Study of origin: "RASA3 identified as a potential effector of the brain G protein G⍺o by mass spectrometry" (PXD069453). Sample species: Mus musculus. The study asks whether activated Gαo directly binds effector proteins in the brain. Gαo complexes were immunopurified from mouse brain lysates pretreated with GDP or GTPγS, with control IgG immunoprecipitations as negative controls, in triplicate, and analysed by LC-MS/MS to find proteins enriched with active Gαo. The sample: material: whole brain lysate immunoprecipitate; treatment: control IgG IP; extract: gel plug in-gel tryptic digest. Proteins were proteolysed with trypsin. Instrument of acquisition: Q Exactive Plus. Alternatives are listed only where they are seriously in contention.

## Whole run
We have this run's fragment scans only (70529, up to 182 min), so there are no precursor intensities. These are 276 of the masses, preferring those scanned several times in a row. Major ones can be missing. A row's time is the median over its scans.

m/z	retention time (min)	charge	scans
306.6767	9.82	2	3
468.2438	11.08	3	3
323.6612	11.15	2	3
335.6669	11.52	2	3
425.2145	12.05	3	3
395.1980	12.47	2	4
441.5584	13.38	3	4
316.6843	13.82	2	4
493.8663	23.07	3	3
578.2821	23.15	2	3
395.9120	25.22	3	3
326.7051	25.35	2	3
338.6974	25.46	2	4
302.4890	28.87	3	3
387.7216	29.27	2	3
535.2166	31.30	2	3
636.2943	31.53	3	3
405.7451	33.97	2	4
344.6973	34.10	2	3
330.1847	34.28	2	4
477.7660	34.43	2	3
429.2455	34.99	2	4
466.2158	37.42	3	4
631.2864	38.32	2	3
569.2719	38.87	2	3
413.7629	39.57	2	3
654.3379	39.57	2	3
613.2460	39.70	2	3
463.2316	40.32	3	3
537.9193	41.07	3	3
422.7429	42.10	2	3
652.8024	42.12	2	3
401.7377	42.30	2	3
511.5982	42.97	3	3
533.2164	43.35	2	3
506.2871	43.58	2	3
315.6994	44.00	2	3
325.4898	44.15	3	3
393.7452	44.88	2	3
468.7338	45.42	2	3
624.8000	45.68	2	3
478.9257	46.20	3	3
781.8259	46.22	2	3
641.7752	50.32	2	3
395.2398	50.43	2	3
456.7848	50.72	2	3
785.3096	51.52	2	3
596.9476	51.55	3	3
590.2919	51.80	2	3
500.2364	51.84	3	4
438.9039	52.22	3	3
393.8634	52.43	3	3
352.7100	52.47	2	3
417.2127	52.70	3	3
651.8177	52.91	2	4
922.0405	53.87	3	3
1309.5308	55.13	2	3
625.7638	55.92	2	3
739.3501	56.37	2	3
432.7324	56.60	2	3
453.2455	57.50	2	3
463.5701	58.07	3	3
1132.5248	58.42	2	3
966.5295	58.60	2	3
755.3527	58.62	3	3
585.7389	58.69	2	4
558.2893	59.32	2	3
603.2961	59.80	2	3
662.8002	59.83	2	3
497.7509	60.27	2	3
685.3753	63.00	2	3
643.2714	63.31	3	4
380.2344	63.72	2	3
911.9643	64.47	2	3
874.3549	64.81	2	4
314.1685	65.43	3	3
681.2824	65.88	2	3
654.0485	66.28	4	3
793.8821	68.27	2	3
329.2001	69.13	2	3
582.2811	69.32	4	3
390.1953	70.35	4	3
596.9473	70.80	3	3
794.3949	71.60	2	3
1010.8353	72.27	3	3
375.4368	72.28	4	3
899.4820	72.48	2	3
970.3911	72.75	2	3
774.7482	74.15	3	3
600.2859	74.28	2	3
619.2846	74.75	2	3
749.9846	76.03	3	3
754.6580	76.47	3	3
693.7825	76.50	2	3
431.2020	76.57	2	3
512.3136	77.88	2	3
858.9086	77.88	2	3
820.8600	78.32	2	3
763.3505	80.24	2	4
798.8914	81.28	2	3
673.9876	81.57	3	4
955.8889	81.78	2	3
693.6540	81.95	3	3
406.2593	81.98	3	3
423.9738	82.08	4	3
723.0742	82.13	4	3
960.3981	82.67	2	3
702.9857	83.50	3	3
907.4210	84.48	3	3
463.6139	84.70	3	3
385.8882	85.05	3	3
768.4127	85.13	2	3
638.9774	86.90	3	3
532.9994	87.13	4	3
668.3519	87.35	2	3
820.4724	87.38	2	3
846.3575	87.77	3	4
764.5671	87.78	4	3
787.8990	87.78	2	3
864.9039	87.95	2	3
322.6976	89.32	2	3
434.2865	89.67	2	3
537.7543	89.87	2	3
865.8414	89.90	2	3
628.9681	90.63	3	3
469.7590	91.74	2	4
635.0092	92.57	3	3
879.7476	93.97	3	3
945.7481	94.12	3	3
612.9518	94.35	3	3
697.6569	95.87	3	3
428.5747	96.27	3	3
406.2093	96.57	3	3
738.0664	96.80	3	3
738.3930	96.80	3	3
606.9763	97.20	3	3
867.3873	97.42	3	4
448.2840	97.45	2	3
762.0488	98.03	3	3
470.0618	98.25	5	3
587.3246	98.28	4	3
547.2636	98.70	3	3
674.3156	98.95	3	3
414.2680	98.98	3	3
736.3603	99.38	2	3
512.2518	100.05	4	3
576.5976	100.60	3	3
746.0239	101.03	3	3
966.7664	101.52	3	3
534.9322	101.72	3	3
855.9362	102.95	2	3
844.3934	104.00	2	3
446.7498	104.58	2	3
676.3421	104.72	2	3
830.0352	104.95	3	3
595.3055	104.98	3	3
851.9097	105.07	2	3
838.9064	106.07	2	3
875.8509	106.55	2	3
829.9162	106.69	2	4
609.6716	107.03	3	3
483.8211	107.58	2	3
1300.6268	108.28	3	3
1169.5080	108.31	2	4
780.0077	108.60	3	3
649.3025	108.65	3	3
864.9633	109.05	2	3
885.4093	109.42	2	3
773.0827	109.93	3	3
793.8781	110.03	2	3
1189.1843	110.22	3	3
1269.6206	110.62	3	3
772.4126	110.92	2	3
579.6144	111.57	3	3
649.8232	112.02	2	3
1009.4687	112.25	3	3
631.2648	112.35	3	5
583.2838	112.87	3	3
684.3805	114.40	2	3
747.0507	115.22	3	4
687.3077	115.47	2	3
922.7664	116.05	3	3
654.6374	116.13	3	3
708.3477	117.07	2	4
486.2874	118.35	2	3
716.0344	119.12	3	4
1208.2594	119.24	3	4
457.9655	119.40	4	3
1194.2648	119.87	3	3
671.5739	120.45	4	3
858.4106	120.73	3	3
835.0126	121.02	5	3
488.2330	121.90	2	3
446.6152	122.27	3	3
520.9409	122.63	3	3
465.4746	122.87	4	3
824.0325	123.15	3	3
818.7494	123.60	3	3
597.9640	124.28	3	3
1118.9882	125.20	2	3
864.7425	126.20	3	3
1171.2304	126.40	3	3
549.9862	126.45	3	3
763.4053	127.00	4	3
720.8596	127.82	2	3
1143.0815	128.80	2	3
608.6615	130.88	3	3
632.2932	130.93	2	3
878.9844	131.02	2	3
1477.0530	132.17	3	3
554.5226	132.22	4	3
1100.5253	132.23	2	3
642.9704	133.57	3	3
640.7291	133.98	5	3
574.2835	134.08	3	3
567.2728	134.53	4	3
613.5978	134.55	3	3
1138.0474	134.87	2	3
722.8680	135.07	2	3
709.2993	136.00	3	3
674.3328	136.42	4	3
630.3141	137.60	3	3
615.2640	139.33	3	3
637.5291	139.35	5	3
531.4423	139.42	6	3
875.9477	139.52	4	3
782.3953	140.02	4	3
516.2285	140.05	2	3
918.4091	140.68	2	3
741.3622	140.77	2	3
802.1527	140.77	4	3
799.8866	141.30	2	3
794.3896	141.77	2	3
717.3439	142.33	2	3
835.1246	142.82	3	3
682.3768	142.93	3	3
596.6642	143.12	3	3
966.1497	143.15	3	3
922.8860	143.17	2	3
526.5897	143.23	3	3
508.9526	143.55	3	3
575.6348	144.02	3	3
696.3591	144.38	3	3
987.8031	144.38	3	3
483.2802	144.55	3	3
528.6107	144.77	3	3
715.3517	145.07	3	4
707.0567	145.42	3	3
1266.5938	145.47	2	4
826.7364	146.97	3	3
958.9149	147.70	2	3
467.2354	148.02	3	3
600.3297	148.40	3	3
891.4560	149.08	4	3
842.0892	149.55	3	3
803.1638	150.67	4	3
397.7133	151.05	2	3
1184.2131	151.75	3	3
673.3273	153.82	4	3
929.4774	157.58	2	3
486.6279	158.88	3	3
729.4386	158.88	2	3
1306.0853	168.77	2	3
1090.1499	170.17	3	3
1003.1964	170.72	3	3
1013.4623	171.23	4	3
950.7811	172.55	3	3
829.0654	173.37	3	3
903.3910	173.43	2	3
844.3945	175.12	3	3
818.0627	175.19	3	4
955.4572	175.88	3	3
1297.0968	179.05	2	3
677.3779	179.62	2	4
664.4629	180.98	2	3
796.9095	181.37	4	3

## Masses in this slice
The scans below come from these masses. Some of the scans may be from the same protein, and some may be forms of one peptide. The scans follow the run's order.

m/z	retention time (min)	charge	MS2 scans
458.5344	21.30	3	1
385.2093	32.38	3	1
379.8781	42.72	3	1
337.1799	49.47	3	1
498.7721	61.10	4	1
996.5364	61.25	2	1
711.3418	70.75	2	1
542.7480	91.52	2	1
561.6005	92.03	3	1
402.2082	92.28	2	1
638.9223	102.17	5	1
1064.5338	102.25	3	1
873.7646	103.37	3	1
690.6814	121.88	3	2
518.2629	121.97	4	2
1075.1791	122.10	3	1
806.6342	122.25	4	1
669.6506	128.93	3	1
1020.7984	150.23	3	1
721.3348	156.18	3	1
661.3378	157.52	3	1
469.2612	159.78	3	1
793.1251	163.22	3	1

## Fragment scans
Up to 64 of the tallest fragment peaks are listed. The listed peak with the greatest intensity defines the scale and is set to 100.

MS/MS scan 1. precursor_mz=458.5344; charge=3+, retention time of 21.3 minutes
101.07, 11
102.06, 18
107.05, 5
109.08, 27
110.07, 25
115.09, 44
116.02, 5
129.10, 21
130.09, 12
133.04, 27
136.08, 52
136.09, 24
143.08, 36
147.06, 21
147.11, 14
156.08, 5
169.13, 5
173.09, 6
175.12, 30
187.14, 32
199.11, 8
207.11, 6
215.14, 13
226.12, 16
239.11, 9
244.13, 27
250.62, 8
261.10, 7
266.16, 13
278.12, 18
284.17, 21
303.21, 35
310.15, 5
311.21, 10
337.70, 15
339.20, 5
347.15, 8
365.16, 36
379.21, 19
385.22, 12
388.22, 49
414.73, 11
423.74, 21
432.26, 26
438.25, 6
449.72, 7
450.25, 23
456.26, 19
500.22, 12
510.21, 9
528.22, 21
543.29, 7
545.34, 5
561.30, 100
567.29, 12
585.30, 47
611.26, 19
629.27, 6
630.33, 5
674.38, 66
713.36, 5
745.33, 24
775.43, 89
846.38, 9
Fragment ions: 102.06 = imm. E; 110.07 = imm. H; 129.10 = y(1)-H2O; 130.09 = y(1)-NH3; 133.04 = imm. C(cam); 136.08 = imm. Y; 136.09 = a(1); 147.11 = y(1); 261.10 = b(2)-NH3; 266.16 = y(2)-H2O; 278.12 = b(2); 284.17 = y(2); 310.15 = int ATH; 347.15 = b(3)-H2O; 365.16 = b(3); 385.22 = y(3); 438.25 = y(4)-H2O; 456.26 = y(4); 500.22 = a(4); 510.21 = b(4)-H2O; 528.22 = b(4); 567.29 = y(5)-H2O; 585.30 = y(5); 611.26 = b(5)-H2O; 629.27 = b(5); 745.33 = y(6); 846.38 = y(7)
Proposed sequence: [+26.0157]-HNSYTC[+57.0215]EATHK
Posterior probability: 85%

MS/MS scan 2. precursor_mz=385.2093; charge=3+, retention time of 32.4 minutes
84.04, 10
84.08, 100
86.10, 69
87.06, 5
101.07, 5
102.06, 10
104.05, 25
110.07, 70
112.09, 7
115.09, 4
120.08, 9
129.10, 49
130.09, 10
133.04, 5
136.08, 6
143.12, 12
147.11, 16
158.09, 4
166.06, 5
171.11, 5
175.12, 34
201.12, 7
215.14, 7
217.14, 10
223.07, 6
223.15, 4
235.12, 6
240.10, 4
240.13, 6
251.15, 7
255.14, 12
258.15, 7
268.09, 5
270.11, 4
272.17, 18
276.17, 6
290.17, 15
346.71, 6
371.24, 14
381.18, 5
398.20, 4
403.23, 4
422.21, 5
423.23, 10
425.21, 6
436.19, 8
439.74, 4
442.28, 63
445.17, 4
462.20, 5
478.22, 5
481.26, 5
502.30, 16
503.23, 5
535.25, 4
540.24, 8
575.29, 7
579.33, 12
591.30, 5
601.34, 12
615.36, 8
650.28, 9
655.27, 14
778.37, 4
Fragment ions: 84.08 = imm. K-NH3; 86.10 = imm. L/I; 104.05 = imm. M; 110.07 = imm. H; 112.09 = imm. R-NH3; 143.12 = int AV-CO; 158.09 = y(1)-NH3; 171.11 = int AV; 175.12 = y(1); 223.15 = int LH-CO; 251.15 = int LH; 255.14 = y(2)-NH3; 272.17 = y(2); 290.17 = y(5)++; 346.71 = y(6)++; 371.24 = y(3); 398.20 = b(4)-CH4SO; 439.74 = y(8)++; 442.28 = y(4); 445.17 = b(4)-NH3; 462.20 = b(4); 575.29 = b(5); 579.33 = y(5)
Proposed sequence: KM[+15.9949]ADLHAVPR
Posterior probability: 99%

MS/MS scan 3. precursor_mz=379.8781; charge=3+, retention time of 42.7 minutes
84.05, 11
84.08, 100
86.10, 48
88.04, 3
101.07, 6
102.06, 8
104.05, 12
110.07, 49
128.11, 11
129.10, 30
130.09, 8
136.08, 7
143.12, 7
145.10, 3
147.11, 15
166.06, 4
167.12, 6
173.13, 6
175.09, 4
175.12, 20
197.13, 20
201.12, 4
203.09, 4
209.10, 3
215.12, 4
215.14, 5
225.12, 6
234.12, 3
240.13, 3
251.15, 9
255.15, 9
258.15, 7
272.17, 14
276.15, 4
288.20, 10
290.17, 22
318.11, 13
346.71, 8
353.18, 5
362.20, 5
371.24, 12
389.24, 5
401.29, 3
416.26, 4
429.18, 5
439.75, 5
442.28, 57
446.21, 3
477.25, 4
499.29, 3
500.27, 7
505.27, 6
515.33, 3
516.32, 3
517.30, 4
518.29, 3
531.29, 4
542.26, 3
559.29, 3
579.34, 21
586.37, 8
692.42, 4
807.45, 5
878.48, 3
Relative to scan 2, the neutral mass is about 15.99 Da lighter. Recurring here: scan 2's y(1), y(2), y(3), y(4), y(5), y(5)++, y(6)++ and y(8)++. Shifted by that mass: scan 2's b(4) to 446.21, b(5) to 559.29.
Fragment ions: 84.08 = imm. K-NH3; 86.10 = imm. L/I; 88.04 = imm. D; 104.05 = imm. M; 110.07 = imm. H; 175.09 = int MA-CO; 175.12 = y(1); 197.13 = int VP; 203.09 = int MA; 209.10 = int HA; 251.15 = int LH; 255.15 = y(2)-NH3; 272.17 = y(2); 290.17 = y(5)++; 318.11 = int MAD; 346.71 = y(6)++; 371.24 = y(3); 429.18 = b(4)-NH3; 439.75 = y(8)++; 442.28 = y(4); 446.21 = b(4); 505.27 = y(9)++; 542.26 = b(5)-NH3; 559.29 = b(5); 579.34 = y(5); 692.42 = y(6); 807.45 = y(7)
Proposed sequence: KMADLHAVPR
Posterior probability: 99%

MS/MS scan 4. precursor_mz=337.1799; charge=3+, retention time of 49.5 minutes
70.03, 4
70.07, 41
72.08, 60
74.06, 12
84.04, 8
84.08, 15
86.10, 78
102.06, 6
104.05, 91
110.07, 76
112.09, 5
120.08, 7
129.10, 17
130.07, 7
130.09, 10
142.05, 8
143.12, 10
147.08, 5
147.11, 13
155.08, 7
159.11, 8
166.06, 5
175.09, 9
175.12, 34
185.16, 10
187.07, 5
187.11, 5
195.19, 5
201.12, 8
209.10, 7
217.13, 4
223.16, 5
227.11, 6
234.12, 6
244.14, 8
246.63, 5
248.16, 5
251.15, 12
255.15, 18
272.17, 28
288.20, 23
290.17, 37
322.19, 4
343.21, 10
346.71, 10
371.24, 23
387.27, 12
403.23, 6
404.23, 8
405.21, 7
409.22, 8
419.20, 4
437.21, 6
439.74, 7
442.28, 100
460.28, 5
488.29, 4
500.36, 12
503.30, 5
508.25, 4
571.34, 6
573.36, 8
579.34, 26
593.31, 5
Relative to scan 3, this peptide measures about 128.09 Da lighter. Shared peaks include that scan's y(1), y(2), y(3), y(4), y(5), y(5)++, y(6)++ and y(8)++.
Fragment ions: 70.07 = imm. P; 72.08 = imm. V; 86.10 = imm. L/I; 104.05 = imm. M; 110.07 = imm. H; 112.09 = imm. R-NH3; 175.09 = a(2); 175.12 = y(1); 187.07 = int AD; 209.10 = int HA; 223.16 = int LH-CO; 251.15 = int LH; 255.15 = y(2)-NH3; 272.17 = y(2); 290.17 = y(5)++; 322.19 = int LHA; 346.71 = y(6)++; 371.24 = y(3); 404.23 = y(7)++; 437.21 = int ADLH; 439.74 = y(8)++; 442.28 = y(4); 579.34 = y(5)
Proposed sequence: MADLHAVPR
Posterior probability: 99%

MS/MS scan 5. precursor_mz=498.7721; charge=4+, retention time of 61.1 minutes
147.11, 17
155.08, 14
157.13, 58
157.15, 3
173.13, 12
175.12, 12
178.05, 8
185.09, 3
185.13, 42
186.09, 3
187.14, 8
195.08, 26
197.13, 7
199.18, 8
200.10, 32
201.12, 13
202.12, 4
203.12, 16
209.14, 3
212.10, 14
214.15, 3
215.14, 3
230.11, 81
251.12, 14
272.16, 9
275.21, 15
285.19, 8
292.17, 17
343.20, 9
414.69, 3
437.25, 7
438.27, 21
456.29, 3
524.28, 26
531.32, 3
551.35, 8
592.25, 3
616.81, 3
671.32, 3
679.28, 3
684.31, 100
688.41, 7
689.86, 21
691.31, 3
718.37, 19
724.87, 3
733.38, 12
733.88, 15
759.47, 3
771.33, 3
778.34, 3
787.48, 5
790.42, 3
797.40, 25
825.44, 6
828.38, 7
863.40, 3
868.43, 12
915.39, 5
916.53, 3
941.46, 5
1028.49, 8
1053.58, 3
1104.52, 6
Fragment ions: 147.11 = y(1); 202.12 = a(2); 212.10 = b(2)-H2O; 230.11 = b(2); 272.16 = int ALS; 275.21 = y(2); 343.20 = b(3); 438.27 = y(3); 551.35 = y(4); 592.25 = int PNNHE; 688.41 = y(5); 689.86 = y(11)++; 724.87 = y(12)-NH3++; 733.38 = y(12)++; 733.88 = y(12)++ isotope; 787.48 = y(6); 825.44 = b(8); 916.53 = y(7); 1053.58 = y(8)
Proposed sequence: TQIALSPNNHEVHIYKK
Posterior probability: 99%

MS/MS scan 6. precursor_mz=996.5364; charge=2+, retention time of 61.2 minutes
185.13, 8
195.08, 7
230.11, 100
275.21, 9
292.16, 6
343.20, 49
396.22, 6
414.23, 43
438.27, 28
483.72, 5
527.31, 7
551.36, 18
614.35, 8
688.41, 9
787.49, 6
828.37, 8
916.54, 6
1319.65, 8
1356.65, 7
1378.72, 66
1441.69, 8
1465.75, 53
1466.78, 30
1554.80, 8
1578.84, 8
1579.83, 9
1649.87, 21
Same neutral mass as scan 5, at another charge and at about the same time. Shared peaks include that scan's b(2), b(3), y(2), y(3), y(4), y(5), y(6) and y(7).
Fragment ions: 185.13 = int IA; 230.11 = b(2); 275.21 = y(2); 292.16 = int YK; 343.20 = b(3); 396.22 = b(4)-H2O; 414.23 = b(4); 438.27 = y(3); 527.31 = b(5); 551.36 = y(4); 614.35 = b(6); 688.41 = y(5); 787.49 = y(6); 916.54 = y(7); 1378.72 = y(11); 1441.69 = b(13); 1465.75 = y(12); 1554.80 = b(14); 1578.84 = y(13); 1649.87 = y(14)
Proposed sequence: TQIALSPNNHEVHIYKK
Posterior probability: 99%

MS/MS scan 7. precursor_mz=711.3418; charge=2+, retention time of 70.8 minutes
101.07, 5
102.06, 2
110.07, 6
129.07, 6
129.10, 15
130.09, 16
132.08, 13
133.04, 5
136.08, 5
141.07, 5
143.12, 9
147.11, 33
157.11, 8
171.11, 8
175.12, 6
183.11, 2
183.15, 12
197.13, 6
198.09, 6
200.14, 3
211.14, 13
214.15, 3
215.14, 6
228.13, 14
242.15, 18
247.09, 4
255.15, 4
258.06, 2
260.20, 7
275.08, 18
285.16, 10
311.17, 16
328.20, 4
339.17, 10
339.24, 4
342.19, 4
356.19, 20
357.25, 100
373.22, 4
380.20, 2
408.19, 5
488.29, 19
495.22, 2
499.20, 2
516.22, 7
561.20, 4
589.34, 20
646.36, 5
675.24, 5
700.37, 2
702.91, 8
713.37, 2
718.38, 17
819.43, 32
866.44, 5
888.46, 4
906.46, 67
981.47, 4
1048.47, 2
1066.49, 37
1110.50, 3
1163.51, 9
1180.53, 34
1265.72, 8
Fragment ions: 101.07 = a(2); 102.06 = imm. E; 129.07 = b(2); 129.10 = y(1)-H2O; 130.09 = y(1)-NH3; 133.04 = imm. C(cam); 143.12 = int GL-CO; 147.11 = y(1); 171.11 = int GL; 183.15 = int PI-CO; 200.14 = int LN-CO; 211.14 = int PI; 214.15 = a(3); 228.13 = int LN; 242.15 = b(3); 247.09 = int NC[+57.0215]-CO; 260.20 = y(2); 275.08 = int NC[+57.0215]; 285.16 = int GLN; 328.20 = a(4); 339.17 = b(4)-NH3; 339.24 = y(3)-H2O; 342.19 = int MPI; 356.19 = b(4); 357.25 = y(3); 488.29 = y(4); 499.20 = b(5)-NH3; 516.22 = b(5); 589.34 = y(5); 700.37 = y(6)-H2O; 718.38 = y(6); 819.43 = y(7); 906.46 = y(8); 1066.49 = y(9); 1163.51 = y(10)-NH3; 1180.53 = y(10)
Proposed sequence: AGLNC[+57.0215]STETMPIK
Posterior probability: 99%

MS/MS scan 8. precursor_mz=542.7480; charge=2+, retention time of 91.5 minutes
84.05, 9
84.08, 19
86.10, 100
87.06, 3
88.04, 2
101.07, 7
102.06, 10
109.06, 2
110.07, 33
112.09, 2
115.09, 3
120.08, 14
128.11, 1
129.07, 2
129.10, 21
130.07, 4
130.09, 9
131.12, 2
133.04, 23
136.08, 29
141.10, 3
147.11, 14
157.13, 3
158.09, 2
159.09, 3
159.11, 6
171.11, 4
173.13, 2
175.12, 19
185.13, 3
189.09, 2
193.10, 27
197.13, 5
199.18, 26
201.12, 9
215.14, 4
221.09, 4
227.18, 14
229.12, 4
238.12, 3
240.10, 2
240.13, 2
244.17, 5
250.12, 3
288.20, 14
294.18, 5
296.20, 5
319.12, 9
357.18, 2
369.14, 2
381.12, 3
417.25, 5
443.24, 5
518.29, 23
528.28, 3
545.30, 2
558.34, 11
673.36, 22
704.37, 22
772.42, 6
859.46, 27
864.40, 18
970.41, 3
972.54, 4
Fragment ions: 84.05 = imm. E-H2O; 86.10 = imm. L/I; 102.06 = imm. E; 112.09 = imm. R-NH3; 133.04 = imm. C(cam); 136.08 = imm. Y; 158.09 = y(1)-NH3; 159.09 = imm. W; 175.12 = y(1); 193.10 = a(2); 221.09 = b(2); 288.20 = y(2); 381.12 = b(3); 417.25 = y(3); 518.29 = y(4); 704.37 = y(5); 864.40 = y(6)
Proposed sequence: GYC[+57.0215]WTELR
Posterior probability: 99%

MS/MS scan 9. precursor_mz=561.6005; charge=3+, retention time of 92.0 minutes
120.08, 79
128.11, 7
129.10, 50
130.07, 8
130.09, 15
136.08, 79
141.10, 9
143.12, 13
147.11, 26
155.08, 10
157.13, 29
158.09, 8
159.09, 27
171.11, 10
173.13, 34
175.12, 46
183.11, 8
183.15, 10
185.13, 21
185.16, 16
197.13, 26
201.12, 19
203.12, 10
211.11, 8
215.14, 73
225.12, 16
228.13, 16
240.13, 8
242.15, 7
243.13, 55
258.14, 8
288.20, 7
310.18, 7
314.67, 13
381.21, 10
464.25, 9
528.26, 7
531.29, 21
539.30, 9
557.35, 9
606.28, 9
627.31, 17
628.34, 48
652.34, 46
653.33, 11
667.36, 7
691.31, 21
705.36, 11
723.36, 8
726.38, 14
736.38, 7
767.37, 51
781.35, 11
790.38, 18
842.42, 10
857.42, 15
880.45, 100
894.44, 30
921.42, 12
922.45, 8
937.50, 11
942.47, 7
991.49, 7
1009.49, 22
Fragment ions: 120.08 = imm. F; 129.10 = y(1)-H2O; 130.09 = y(1)-NH3; 136.08 = imm. Y; 147.11 = y(1); 240.13 = b(2)-H2O; 258.14 = b(2); 310.18 = y(2); 381.21 = y(3); 464.25 = y(4)-CH4SO; 627.31 = y(5)-CH4SO; 691.31 = y(5); 790.38 = y(6); 857.42 = y(7)-CH4SO; 921.42 = y(7)
Proposed sequence: EKGVNSFMVYM[+15.9949]AYK
Posterior probability: 99%

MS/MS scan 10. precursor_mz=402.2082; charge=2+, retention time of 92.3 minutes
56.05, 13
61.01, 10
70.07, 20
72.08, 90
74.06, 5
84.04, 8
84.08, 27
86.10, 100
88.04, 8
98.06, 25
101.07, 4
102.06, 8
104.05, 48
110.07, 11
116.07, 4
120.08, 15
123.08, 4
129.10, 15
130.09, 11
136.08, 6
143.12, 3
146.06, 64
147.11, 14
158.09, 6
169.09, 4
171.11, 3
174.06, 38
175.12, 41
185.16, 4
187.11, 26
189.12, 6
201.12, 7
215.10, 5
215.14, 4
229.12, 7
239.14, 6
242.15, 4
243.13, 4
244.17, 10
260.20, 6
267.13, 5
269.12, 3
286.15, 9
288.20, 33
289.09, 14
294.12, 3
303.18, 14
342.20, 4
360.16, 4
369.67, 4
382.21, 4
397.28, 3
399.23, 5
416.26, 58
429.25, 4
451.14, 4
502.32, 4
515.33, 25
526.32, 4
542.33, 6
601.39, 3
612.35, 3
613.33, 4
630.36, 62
Fragment ions: 86.10 = imm. L/I; 88.04 = imm. D; 104.05 = imm. M; 143.12 = int GI-CO; 146.06 = a(1); 158.09 = y(1)-NH3; 171.11 = int GI; 174.06 = b(1); 175.12 = y(1); 288.20 = y(2); 289.09 = b(2); 515.33 = y(5); 612.35 = y(6)-H2O; 613.33 = y(6)-NH3; 630.36 = y(6)
Proposed sequence: [+42.0106]-MDGIGIR
Posterior probability: 85%

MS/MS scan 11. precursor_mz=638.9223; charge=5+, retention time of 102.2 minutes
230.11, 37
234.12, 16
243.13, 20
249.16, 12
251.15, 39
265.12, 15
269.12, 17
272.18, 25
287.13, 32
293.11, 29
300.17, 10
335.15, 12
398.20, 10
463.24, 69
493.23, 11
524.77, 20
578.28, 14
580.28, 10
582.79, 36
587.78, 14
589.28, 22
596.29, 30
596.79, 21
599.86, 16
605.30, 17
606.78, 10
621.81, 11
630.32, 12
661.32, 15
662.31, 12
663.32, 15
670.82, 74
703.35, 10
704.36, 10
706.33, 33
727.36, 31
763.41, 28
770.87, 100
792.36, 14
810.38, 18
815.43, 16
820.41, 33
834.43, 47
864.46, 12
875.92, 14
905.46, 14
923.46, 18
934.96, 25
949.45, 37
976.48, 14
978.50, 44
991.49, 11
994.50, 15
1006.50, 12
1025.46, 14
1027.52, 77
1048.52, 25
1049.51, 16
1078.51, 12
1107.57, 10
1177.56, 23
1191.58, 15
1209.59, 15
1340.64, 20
Fragment ions: 230.11 = int TQ; 243.13 = int LE; 251.15 = int LH; 265.12 = int YE-CO; 269.12 = b(3)-H2O; 287.13 = b(3); 293.11 = int YE; 463.24 = y(3); 493.23 = int SIYE; 524.77 = y(8)++; 578.28 = y(4); 580.28 = y(9)-H2O++; 589.28 = y(9)++; 596.29 = b(11)-H2O++; 596.79 = b(11)-NH3++; 605.30 = b(11)++; 630.32 = b(6); 662.31 = y(10)-NH3++; 670.82 = y(10)++; 703.35 = b(13)-H2O++; 706.33 = y(5); 727.36 = y(11)++; 770.87 = y(12)++; 820.41 = y(13)++; 834.43 = y(6); 875.92 = y(14)-NH3++; 934.96 = y(15)++; 949.45 = y(7); 991.49 = y(16)++; 1048.52 = y(8); 1177.56 = y(9); 1191.58 = b(11)-H2O; 1209.59 = b(11); 1340.64 = y(10)
Proposed sequence: NTALETLHQNSITQVSIYEVDKQDC[+57.0215]RK
Posterior probability: 99%

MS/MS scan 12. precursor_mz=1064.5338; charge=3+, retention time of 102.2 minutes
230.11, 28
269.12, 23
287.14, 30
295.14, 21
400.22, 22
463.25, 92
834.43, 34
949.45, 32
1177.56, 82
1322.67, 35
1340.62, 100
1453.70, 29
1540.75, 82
Fragment ions: 230.11 = int TQ; 269.12 = b(3)-H2O; 287.14 = b(3); 400.22 = b(4); 463.25 = y(3); 834.43 = y(6); 949.45 = y(7); 1177.56 = y(9); 1322.67 = b(12); 1340.62 = y(10); 1453.70 = y(11); 1540.75 = y(12)
Proposed sequence: NTALETLHQNSITQVSIYEVDKQDC[+57.0215]RK selected as M+1
Posterior probability: 90%

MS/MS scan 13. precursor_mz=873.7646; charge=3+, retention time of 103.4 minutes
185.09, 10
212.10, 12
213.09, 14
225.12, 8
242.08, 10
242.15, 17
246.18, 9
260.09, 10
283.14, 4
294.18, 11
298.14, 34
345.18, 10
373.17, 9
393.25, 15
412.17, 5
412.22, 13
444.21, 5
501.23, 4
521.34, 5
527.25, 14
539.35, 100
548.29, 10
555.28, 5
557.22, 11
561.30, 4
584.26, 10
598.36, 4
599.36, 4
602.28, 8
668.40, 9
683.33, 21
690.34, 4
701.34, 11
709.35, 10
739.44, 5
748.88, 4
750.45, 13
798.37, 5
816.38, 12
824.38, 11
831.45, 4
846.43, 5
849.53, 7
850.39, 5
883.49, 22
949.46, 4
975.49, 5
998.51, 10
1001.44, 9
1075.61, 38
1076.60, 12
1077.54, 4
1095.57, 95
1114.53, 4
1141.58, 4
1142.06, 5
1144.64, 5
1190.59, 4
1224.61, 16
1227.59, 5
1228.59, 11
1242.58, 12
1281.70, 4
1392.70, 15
Fragment ions: 185.09 = int PS; 212.10 = int NP; 213.09 = int DP; 242.08 = b(3)-H2O; 242.15 = int IQ; 246.18 = y(2); 260.09 = b(3); 283.14 = int NPA; 294.18 = int PPV; 298.14 = int PAE; 345.18 = a(4); 373.17 = b(4); 393.25 = int PPVV; 412.22 = int PSIN; 444.21 = int QTVD; 501.23 = b(5); 539.35 = y(5); 548.29 = y(11)++; 557.22 = int PDGSAE; 584.26 = b(6)-H2O; 602.28 = b(6); 668.40 = y(6); 683.33 = b(7)-H2O; 701.34 = b(7); 739.44 = y(7); 798.37 = b(8)-H2O; 816.38 = b(8); 883.49 = y(9); 998.51 = y(10); 1077.54 = y(11)-H2O; 1095.57 = y(11); 1224.61 = y(12); 1227.59 = b(12); 1392.70 = y(14)
Proposed sequence: DSGIQTVDPSINPAEPDGSAEPPVVK
Posterior probability: 99%

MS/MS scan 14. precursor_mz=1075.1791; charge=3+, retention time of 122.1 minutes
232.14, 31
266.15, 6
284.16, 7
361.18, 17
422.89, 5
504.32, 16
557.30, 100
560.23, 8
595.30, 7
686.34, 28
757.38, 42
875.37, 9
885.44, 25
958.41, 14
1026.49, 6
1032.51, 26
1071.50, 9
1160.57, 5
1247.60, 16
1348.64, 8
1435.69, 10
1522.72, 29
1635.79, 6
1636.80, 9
Fragment ions: 232.14 = y(2); 266.15 = int PSV-H2O; 284.16 = int PSV; 361.18 = y(3); 557.30 = y(5); 560.23 = b(5); 686.34 = y(6); 757.38 = y(7); 875.37 = b(8); 885.44 = y(8); 958.41 = b(9)-H2O; 1032.51 = y(9); 1071.50 = b(10)-H2O; 1160.57 = y(10); 1247.60 = y(11); 1348.64 = y(12); 1435.69 = y(13); 1522.72 = y(14); 1635.79 = y(15); 1636.80 = y(15) isotope
Proposed sequence: SDTQQSEVTLSEPSVLSSTSQFQAEPVEGR
Posterior probability: 99%

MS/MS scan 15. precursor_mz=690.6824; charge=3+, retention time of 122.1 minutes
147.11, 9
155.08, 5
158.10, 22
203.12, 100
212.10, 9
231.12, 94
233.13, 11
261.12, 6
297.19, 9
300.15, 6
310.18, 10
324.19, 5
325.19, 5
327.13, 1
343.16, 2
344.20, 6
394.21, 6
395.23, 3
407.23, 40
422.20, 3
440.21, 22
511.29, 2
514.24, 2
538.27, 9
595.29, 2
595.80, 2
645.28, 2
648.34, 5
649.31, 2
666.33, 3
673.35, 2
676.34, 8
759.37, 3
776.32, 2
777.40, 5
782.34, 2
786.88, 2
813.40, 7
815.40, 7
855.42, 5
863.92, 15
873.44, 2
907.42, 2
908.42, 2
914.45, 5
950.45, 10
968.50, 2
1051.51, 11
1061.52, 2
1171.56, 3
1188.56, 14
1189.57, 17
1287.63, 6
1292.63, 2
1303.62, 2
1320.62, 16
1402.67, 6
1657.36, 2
Fragment ions: 147.11 = y(1); 155.08 = int PG; 203.12 = a(2); 212.10 = int PGG; 231.12 = b(2); 261.12 = y(4)-NH3++; 310.18 = y(2); 325.19 = int IPGG; 343.16 = int GGID; 344.20 = b(3); 407.23 = y(3); 440.21 = int PGGID; 538.27 = y(4); 649.31 = y(5)-NH3; 666.33 = y(5); 786.88 = y(13)++; 813.40 = y(6); 815.40 = y(14)++; 855.42 = y(15)-NH3++; 863.92 = y(15)++; 950.45 = y(7); 1051.51 = y(8); 1188.56 = y(9); 1189.57 = y(9) isotope; 1287.63 = y(10); 1402.67 = y(11)
Proposed sequence: MVIPGGIDVHTHFQMPYK
Posterior probability: 99%

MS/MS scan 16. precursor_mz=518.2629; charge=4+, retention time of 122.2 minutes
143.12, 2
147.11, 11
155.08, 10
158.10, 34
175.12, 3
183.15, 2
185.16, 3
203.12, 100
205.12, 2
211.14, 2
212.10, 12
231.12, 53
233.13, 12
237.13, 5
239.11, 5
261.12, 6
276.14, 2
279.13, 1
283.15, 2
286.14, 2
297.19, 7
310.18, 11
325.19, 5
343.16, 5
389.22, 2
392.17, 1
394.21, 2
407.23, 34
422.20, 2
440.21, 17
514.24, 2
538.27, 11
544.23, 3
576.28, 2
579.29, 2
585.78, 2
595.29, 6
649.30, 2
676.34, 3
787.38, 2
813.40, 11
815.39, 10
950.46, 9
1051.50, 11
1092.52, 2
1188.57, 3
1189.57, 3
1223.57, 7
Same neutral mass as scan 15, at another charge and at about the same time. Recurring here: scan 15's y(2), y(3), y(4), y(6), y(7), y(8), y(9) and y(14)++.
Fragment ions: 147.11 = y(1); 155.08 = int PG; 183.15 = int IP-CO; 203.12 = a(2); 211.14 = int IP; 212.10 = int PGG; 231.12 = b(2); 237.13 = int VH; 239.11 = int HT; 261.12 = y(4)-NH3++; 276.14 = int FQ; 286.14 = int GID; 310.18 = y(2); 325.19 = int IPGG; 343.16 = int GGID; 389.22 = y(3)-H2O; 407.23 = y(3); 440.21 = int PGGID; 514.24 = int THFQ; 538.27 = y(4); 544.23 = int HFQM; 576.28 = y(15)+++; 585.78 = y(9)-H2O++; 649.30 = y(5)-NH3; 813.40 = y(6); 815.39 = y(14)++; 950.46 = y(7); 1051.50 = y(8); 1188.57 = y(9); 1189.57 = y(9) isotope
Proposed sequence: MVIPGGIDVHTHFQMPYK
Posterior probability: 99%

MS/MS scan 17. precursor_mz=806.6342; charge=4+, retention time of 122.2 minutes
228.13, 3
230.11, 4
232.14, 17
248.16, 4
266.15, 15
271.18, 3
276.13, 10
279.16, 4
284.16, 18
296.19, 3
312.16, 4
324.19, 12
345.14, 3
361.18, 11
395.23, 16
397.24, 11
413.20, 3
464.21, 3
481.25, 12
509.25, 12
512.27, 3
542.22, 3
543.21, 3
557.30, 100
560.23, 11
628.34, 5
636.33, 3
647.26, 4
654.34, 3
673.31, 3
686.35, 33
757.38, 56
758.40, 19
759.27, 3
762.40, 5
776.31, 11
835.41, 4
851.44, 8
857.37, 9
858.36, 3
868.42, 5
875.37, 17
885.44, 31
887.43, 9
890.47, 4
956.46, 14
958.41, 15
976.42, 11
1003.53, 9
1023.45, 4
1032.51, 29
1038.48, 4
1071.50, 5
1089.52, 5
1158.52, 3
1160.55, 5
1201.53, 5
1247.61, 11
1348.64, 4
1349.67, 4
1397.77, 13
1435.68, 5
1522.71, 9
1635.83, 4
Same neutral mass as scan 14, at another charge and at about the same time. Shared peaks include scan 14's y(6), y(7), y(8), y(9), y(11), y(12), y(13) and y(14).
Fragment ions: 230.11 = int TQ; 232.14 = y(2); 266.15 = int PSV-H2O; 276.13 = int QF; 279.16 = y(5)++; 284.16 = int PSV; 345.14 = int DTQ; 361.18 = y(3); 397.24 = int PSVL; 413.20 = int EPSV; 464.21 = int TSQF; 542.22 = b(5)-H2O; 557.30 = y(5); 560.23 = b(5); 647.26 = b(6); 686.35 = y(6); 757.38 = y(7); 759.27 = b(7)-NH3; 776.31 = b(7); 857.37 = b(8)-H2O; 858.36 = b(8)-NH3; 868.42 = y(8)-NH3; 875.37 = b(8); 885.44 = y(8); 958.41 = b(9)-H2O; 976.42 = b(9); 1032.51 = y(9); 1071.50 = b(10)-H2O; 1158.52 = b(11)-H2O; 1247.61 = y(11); 1348.64 = y(12); 1435.68 = y(13); 1522.71 = y(14)
Proposed sequence: SDTQQSEVTLSEPSVLSSTSQFQAEPVEGR
Posterior probability: 99%

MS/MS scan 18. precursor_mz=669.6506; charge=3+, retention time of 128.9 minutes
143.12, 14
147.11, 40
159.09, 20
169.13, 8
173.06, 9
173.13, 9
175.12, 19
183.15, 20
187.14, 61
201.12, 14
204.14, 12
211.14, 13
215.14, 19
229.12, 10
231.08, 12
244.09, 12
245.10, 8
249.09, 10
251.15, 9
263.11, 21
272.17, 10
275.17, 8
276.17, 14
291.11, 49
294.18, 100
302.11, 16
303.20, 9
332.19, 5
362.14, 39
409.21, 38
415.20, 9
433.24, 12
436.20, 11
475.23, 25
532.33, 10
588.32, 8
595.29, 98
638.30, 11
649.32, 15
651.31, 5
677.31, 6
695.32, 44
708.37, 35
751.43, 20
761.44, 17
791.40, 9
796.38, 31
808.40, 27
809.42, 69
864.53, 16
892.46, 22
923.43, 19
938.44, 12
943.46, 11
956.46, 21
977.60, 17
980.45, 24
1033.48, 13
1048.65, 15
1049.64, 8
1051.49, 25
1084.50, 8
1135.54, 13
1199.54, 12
Fragment ions: 147.11 = y(1); 159.09 = imm. W; 173.06 = int DG; 187.14 = int TI-CO; 201.12 = int ID-CO; 215.14 = int TI; 229.12 = int ID; 231.08 = int M[+15.9949]T-H2O; 244.09 = int DGA; 249.09 = int M[+15.9949]T; 276.17 = b(2); 294.18 = y(2); 302.11 = int WD; 409.21 = y(3); 415.20 = int IWD; 436.20 = b(3); 595.29 = y(4); 638.30 = b(5); 677.31 = b(6)-H2O; 695.32 = b(6); 708.37 = y(5); 791.40 = y(6)-H2O; 808.40 = b(7); 809.42 = y(6); 892.46 = y(7)-CH4SO; 923.43 = b(8); 938.44 = y(7)-H2O; 956.46 = y(7); 980.45 = b(9); 1033.48 = b(10)-H2O; 1051.49 = b(10); 1135.54 = y(10)-CH4SO; 1199.54 = y(10)
Proposed sequence: KFC[+57.0215]TTGIDGAM[+15.9949]TIWDFK
Posterior probability: 99%

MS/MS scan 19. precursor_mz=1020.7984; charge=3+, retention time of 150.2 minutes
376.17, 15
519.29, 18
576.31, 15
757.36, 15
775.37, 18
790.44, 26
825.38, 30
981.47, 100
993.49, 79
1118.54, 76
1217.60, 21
Fragment ions: 376.17 = b(3); 757.36 = b(7)-CH4SO; 825.38 = y(8); 981.47 = y(10); 1118.54 = y(11); 1217.60 = y(12)
Proposed sequence: MPFGQLM[+15.9949]SEFGGSGTGGWVHGVSFSASGNR
Posterior probability: 45%
Not ruled out: M[+15.9949]PFGQLMSEFGGSGTGGWVHGVSFSASGNR (prob. 10%)

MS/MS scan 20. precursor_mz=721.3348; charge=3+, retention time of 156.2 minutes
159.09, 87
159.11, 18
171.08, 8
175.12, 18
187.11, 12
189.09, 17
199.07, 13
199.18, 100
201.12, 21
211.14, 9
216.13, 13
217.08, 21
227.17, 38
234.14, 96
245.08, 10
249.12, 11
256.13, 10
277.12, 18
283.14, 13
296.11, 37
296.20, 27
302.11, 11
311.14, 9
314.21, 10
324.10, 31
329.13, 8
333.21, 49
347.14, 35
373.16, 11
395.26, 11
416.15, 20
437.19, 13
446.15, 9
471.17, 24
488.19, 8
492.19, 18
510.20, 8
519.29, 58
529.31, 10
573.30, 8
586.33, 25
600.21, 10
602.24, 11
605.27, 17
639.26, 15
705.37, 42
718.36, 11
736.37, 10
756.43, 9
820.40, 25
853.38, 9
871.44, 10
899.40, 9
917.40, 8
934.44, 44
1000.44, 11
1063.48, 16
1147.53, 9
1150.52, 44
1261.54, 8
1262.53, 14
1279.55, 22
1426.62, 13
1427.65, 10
Fragment ions: 159.09 = imm. W; 159.11 = int SV-CO; 187.11 = int SV; 189.09 = int ES-CO; 199.07 = int ES-H2O; 199.18 = a(2); 201.12 = int IS; 216.13 = y(2)-H2O; 217.08 = int ES; 227.17 = b(2); 234.14 = y(2); 249.12 = int FE-CO; 277.12 = int FE; 283.14 = int YF-CO; 296.11 = int C[+57.0215]Y-CO; 296.20 = b(3)-H2O; 302.11 = int DW; 311.14 = int YF; 314.21 = b(3); 324.10 = int C[+57.0215]Y; 329.13 = int SVC[+57.0215]-H2O; 333.21 = y(3); 347.14 = int SVC[+57.0215]; 395.26 = b(4)-H2O; 416.15 = int NDW; 446.15 = int SEND; 471.17 = int C[+57.0215]YF; 488.19 = int DWW; 510.20 = int SVC[+57.0215]Y; 519.29 = y(4); 573.30 = b(5); 600.21 = int C[+57.0215]YFE; 602.24 = int NDWW; 705.37 = y(5); 718.36 = b(6)-H2O; 736.37 = b(6); 820.40 = y(6); 917.40 = y(7)-NH3; 934.44 = y(7); 1063.48 = y(8); 1150.52 = y(9); 1261.54 = y(10)-H2O; 1262.53 = y(10)-NH3; 1279.55 = y(10); 1426.62 = y(11)
Proposed sequence: LISVC[+57.0215]YFESENDWWVSK
Posterior probability: 99%

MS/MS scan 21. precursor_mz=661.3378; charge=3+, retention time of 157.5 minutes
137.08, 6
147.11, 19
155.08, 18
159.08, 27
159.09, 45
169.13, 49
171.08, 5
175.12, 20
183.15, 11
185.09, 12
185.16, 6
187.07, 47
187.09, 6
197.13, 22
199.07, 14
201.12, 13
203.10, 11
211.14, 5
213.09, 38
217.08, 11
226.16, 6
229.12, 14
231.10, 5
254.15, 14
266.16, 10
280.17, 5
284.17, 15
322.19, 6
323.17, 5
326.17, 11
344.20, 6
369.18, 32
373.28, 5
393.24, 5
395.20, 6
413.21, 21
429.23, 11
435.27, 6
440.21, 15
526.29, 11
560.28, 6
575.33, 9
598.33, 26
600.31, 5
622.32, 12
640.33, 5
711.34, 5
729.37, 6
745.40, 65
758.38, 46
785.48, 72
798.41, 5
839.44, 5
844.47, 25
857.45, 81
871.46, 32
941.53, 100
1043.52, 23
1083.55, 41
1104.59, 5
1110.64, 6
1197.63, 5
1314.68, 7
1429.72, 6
Fragment ions: 147.11 = y(1); 159.08 = a(2); 159.09 = imm. W; 187.07 = b(2); 254.15 = int PGV; 266.16 = y(2)-H2O; 284.17 = y(2); 369.18 = int PGVD; 395.20 = y(3)-H2O; 413.21 = y(3); 429.23 = y(7)++; 440.21 = int PGVDA; 560.28 = y(4); 622.32 = y(10)++; 711.34 = int PSLFEH; 839.44 = y(7)-H2O; 857.45 = y(7); 1043.52 = y(8); 1314.68 = y(11); 1429.72 = y(12)
Proposed sequence: DALPGVDASLWPSLFEHK
Posterior probability: 99%
Apparently also in the isolation window: ESYPVFYLFR [z=2] - 175.12 = y(1); 217.08 = b(2); 322.19 = y(2); 435.27 = y(3); 598.33 = y(4); 745.40 = y(5); 844.47 = y(6); 941.53 = y(7); 1104.59 = y(8)

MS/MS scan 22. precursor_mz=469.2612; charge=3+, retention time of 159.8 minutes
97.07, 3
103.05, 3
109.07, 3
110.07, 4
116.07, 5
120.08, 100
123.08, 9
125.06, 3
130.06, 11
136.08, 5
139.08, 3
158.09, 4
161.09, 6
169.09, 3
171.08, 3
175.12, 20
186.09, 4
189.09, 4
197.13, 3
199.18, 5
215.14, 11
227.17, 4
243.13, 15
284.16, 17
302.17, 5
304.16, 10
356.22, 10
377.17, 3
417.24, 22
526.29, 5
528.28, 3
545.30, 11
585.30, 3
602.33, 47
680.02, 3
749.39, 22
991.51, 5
Fragment ions: 120.08 = imm. F; 158.09 = y(1)-NH3; 161.09 = a(2); 171.08 = b(2)-H2O; 175.12 = y(1); 186.09 = int GQ; 189.09 = b(2); 197.13 = int TL-H2O; 199.18 = int LL-CO; 215.14 = int TL; 227.17 = int LL; 243.13 = int LE; 284.16 = b(3)-H2O; 302.17 = b(3); 304.16 = y(2); 356.22 = int LLE; 417.24 = y(3); 526.29 = b(5)-H2O; 528.28 = y(4)-NH3; 545.30 = y(4); 585.30 = y(5)-NH3; 602.33 = y(5); 749.39 = y(6); 991.51 = y(8)
Proposed sequence: STLLELFGQIER
Posterior probability: 99%

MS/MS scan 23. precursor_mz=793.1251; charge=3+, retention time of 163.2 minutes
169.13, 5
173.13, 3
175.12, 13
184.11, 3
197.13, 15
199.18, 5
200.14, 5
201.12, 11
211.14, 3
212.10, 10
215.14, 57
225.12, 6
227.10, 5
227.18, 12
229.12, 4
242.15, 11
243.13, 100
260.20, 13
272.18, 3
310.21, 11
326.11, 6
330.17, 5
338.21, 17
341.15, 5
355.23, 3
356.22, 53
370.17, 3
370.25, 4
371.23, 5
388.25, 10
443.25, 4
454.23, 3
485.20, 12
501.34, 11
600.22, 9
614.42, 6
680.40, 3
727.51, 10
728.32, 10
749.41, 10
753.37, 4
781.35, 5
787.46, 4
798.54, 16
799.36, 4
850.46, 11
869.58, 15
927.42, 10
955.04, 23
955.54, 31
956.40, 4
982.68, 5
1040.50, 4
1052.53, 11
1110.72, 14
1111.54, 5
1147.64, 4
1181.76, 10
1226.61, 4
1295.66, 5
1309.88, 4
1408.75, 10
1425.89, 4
Fragment ions: 199.18 = int LI-CO; 200.14 = int KA; 211.14 = int LP; 215.14 = a(2); 225.12 = b(2)-H2O; 227.18 = int LI; 242.15 = int LQ; 243.13 = b(2); 260.20 = y(2); 338.21 = b(3)-H2O; 355.23 = int LLQ; 356.22 = b(3); 370.17 = int PGSQ; 370.25 = y(3)-H2O; 371.23 = y(3)-NH3; 388.25 = y(3); 485.20 = int PGSQD; 501.34 = y(4); 614.42 = y(5); 727.51 = y(6); 787.46 = precursor-NH3+++; 798.54 = y(7); 869.58 = y(8); 955.04 = y(19)++; 955.54 = y(19)++ isotope; 1110.72 = y(11); 1181.76 = y(12)
Proposed sequence: ELILPGSQDDKAGALAALLLQLK
Posterior probability: 99%

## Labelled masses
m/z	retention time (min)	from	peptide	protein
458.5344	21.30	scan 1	[+26.0157]-HNSYTC[+57.0215]EATHK	Igkc
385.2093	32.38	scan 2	KM[+15.9949]ADLHAVPR	Dpysl3
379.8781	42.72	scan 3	KMADLHAVPR	Dpysl3
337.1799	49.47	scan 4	MADLHAVPR	Dpysl3
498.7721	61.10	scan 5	TQIALSPNNHEVHIYKK	Arpc1a
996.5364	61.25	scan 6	TQIALSPNNHEVHIYKK	Arpc1a
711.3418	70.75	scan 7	AGLNC[+57.0215]STETMPIK	Eif2s1
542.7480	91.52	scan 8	GYC[+57.0215]WTELR	Panx2
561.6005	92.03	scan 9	EKGVNSFMVYM[+15.9949]AYK	Dpysl3
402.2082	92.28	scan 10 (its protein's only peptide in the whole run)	[+42.0106]-MDGIGIR	Myt1 (rests on one peptide)
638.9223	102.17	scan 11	NTALETLHQNSITQVSIYEVDKQDC[+57.0215]RK	Arpc1a
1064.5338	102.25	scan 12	NTALETLHQNSITQVSIYEVDKQDC[+57.0215]RK selected as M+1	Arpc1a
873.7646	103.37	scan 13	DSGIQTVDPSINPAEPDGSAEPPVVK	Panx2
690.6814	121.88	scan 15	MVIPGGIDVHTHFQMPYK	Dpysl3
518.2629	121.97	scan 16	MVIPGGIDVHTHFQMPYK	Dpysl3
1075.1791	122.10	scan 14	SDTQQSEVTLSEPSVLSSTSQFQAEPVEGR	Ank2 (or a close relative)
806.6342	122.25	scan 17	SDTQQSEVTLSEPSVLSSTSQFQAEPVEGR	Ank2 (or a close relative)
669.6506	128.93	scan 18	KFC[+57.0215]TTGIDGAM[+15.9949]TIWDFK	Arpc1a
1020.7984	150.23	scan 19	MPFGQLM[+15.9949]SEFGGSGTGGWVHGVSFSASGNR (only a guess)	Arpc1a, if the peptide is right
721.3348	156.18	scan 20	LISVC[+57.0215]YFESENDWWVSK	Arpc1a
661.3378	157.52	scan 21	DALPGVDASLWPSLFEHK	Panx2
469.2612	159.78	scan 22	STLLELFGQIER	Wdr37
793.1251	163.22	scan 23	ELILPGSQDDKAGALAALLLQLK	Panx2

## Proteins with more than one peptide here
- Scans 2, 3, 4, 9, 15 and 16: 4 peptides of Dihydropyrimidinase-related protein 3 (Dpysl3, Q62188). These scans cover residues 64-81, 158-171 and 487-496 of its 570 residues.
- Scans 5, 6, 11, 12, 18 and 20: 4 peptides of Actin-related protein 2/3 complex subunit 1A (Arpc1a, Q9R0Q6). These scans cover residues 21-37, 119-135 and 316-358 of its 370 residues. Scan 19 may belong here too.
- Scans 8, 13, 21 and 23: 4 peptides of Pannexin-2 (Panx2, Q6IMP4). These scans cover residues 23-45, 97-122 and 400-425 of its 677 residues.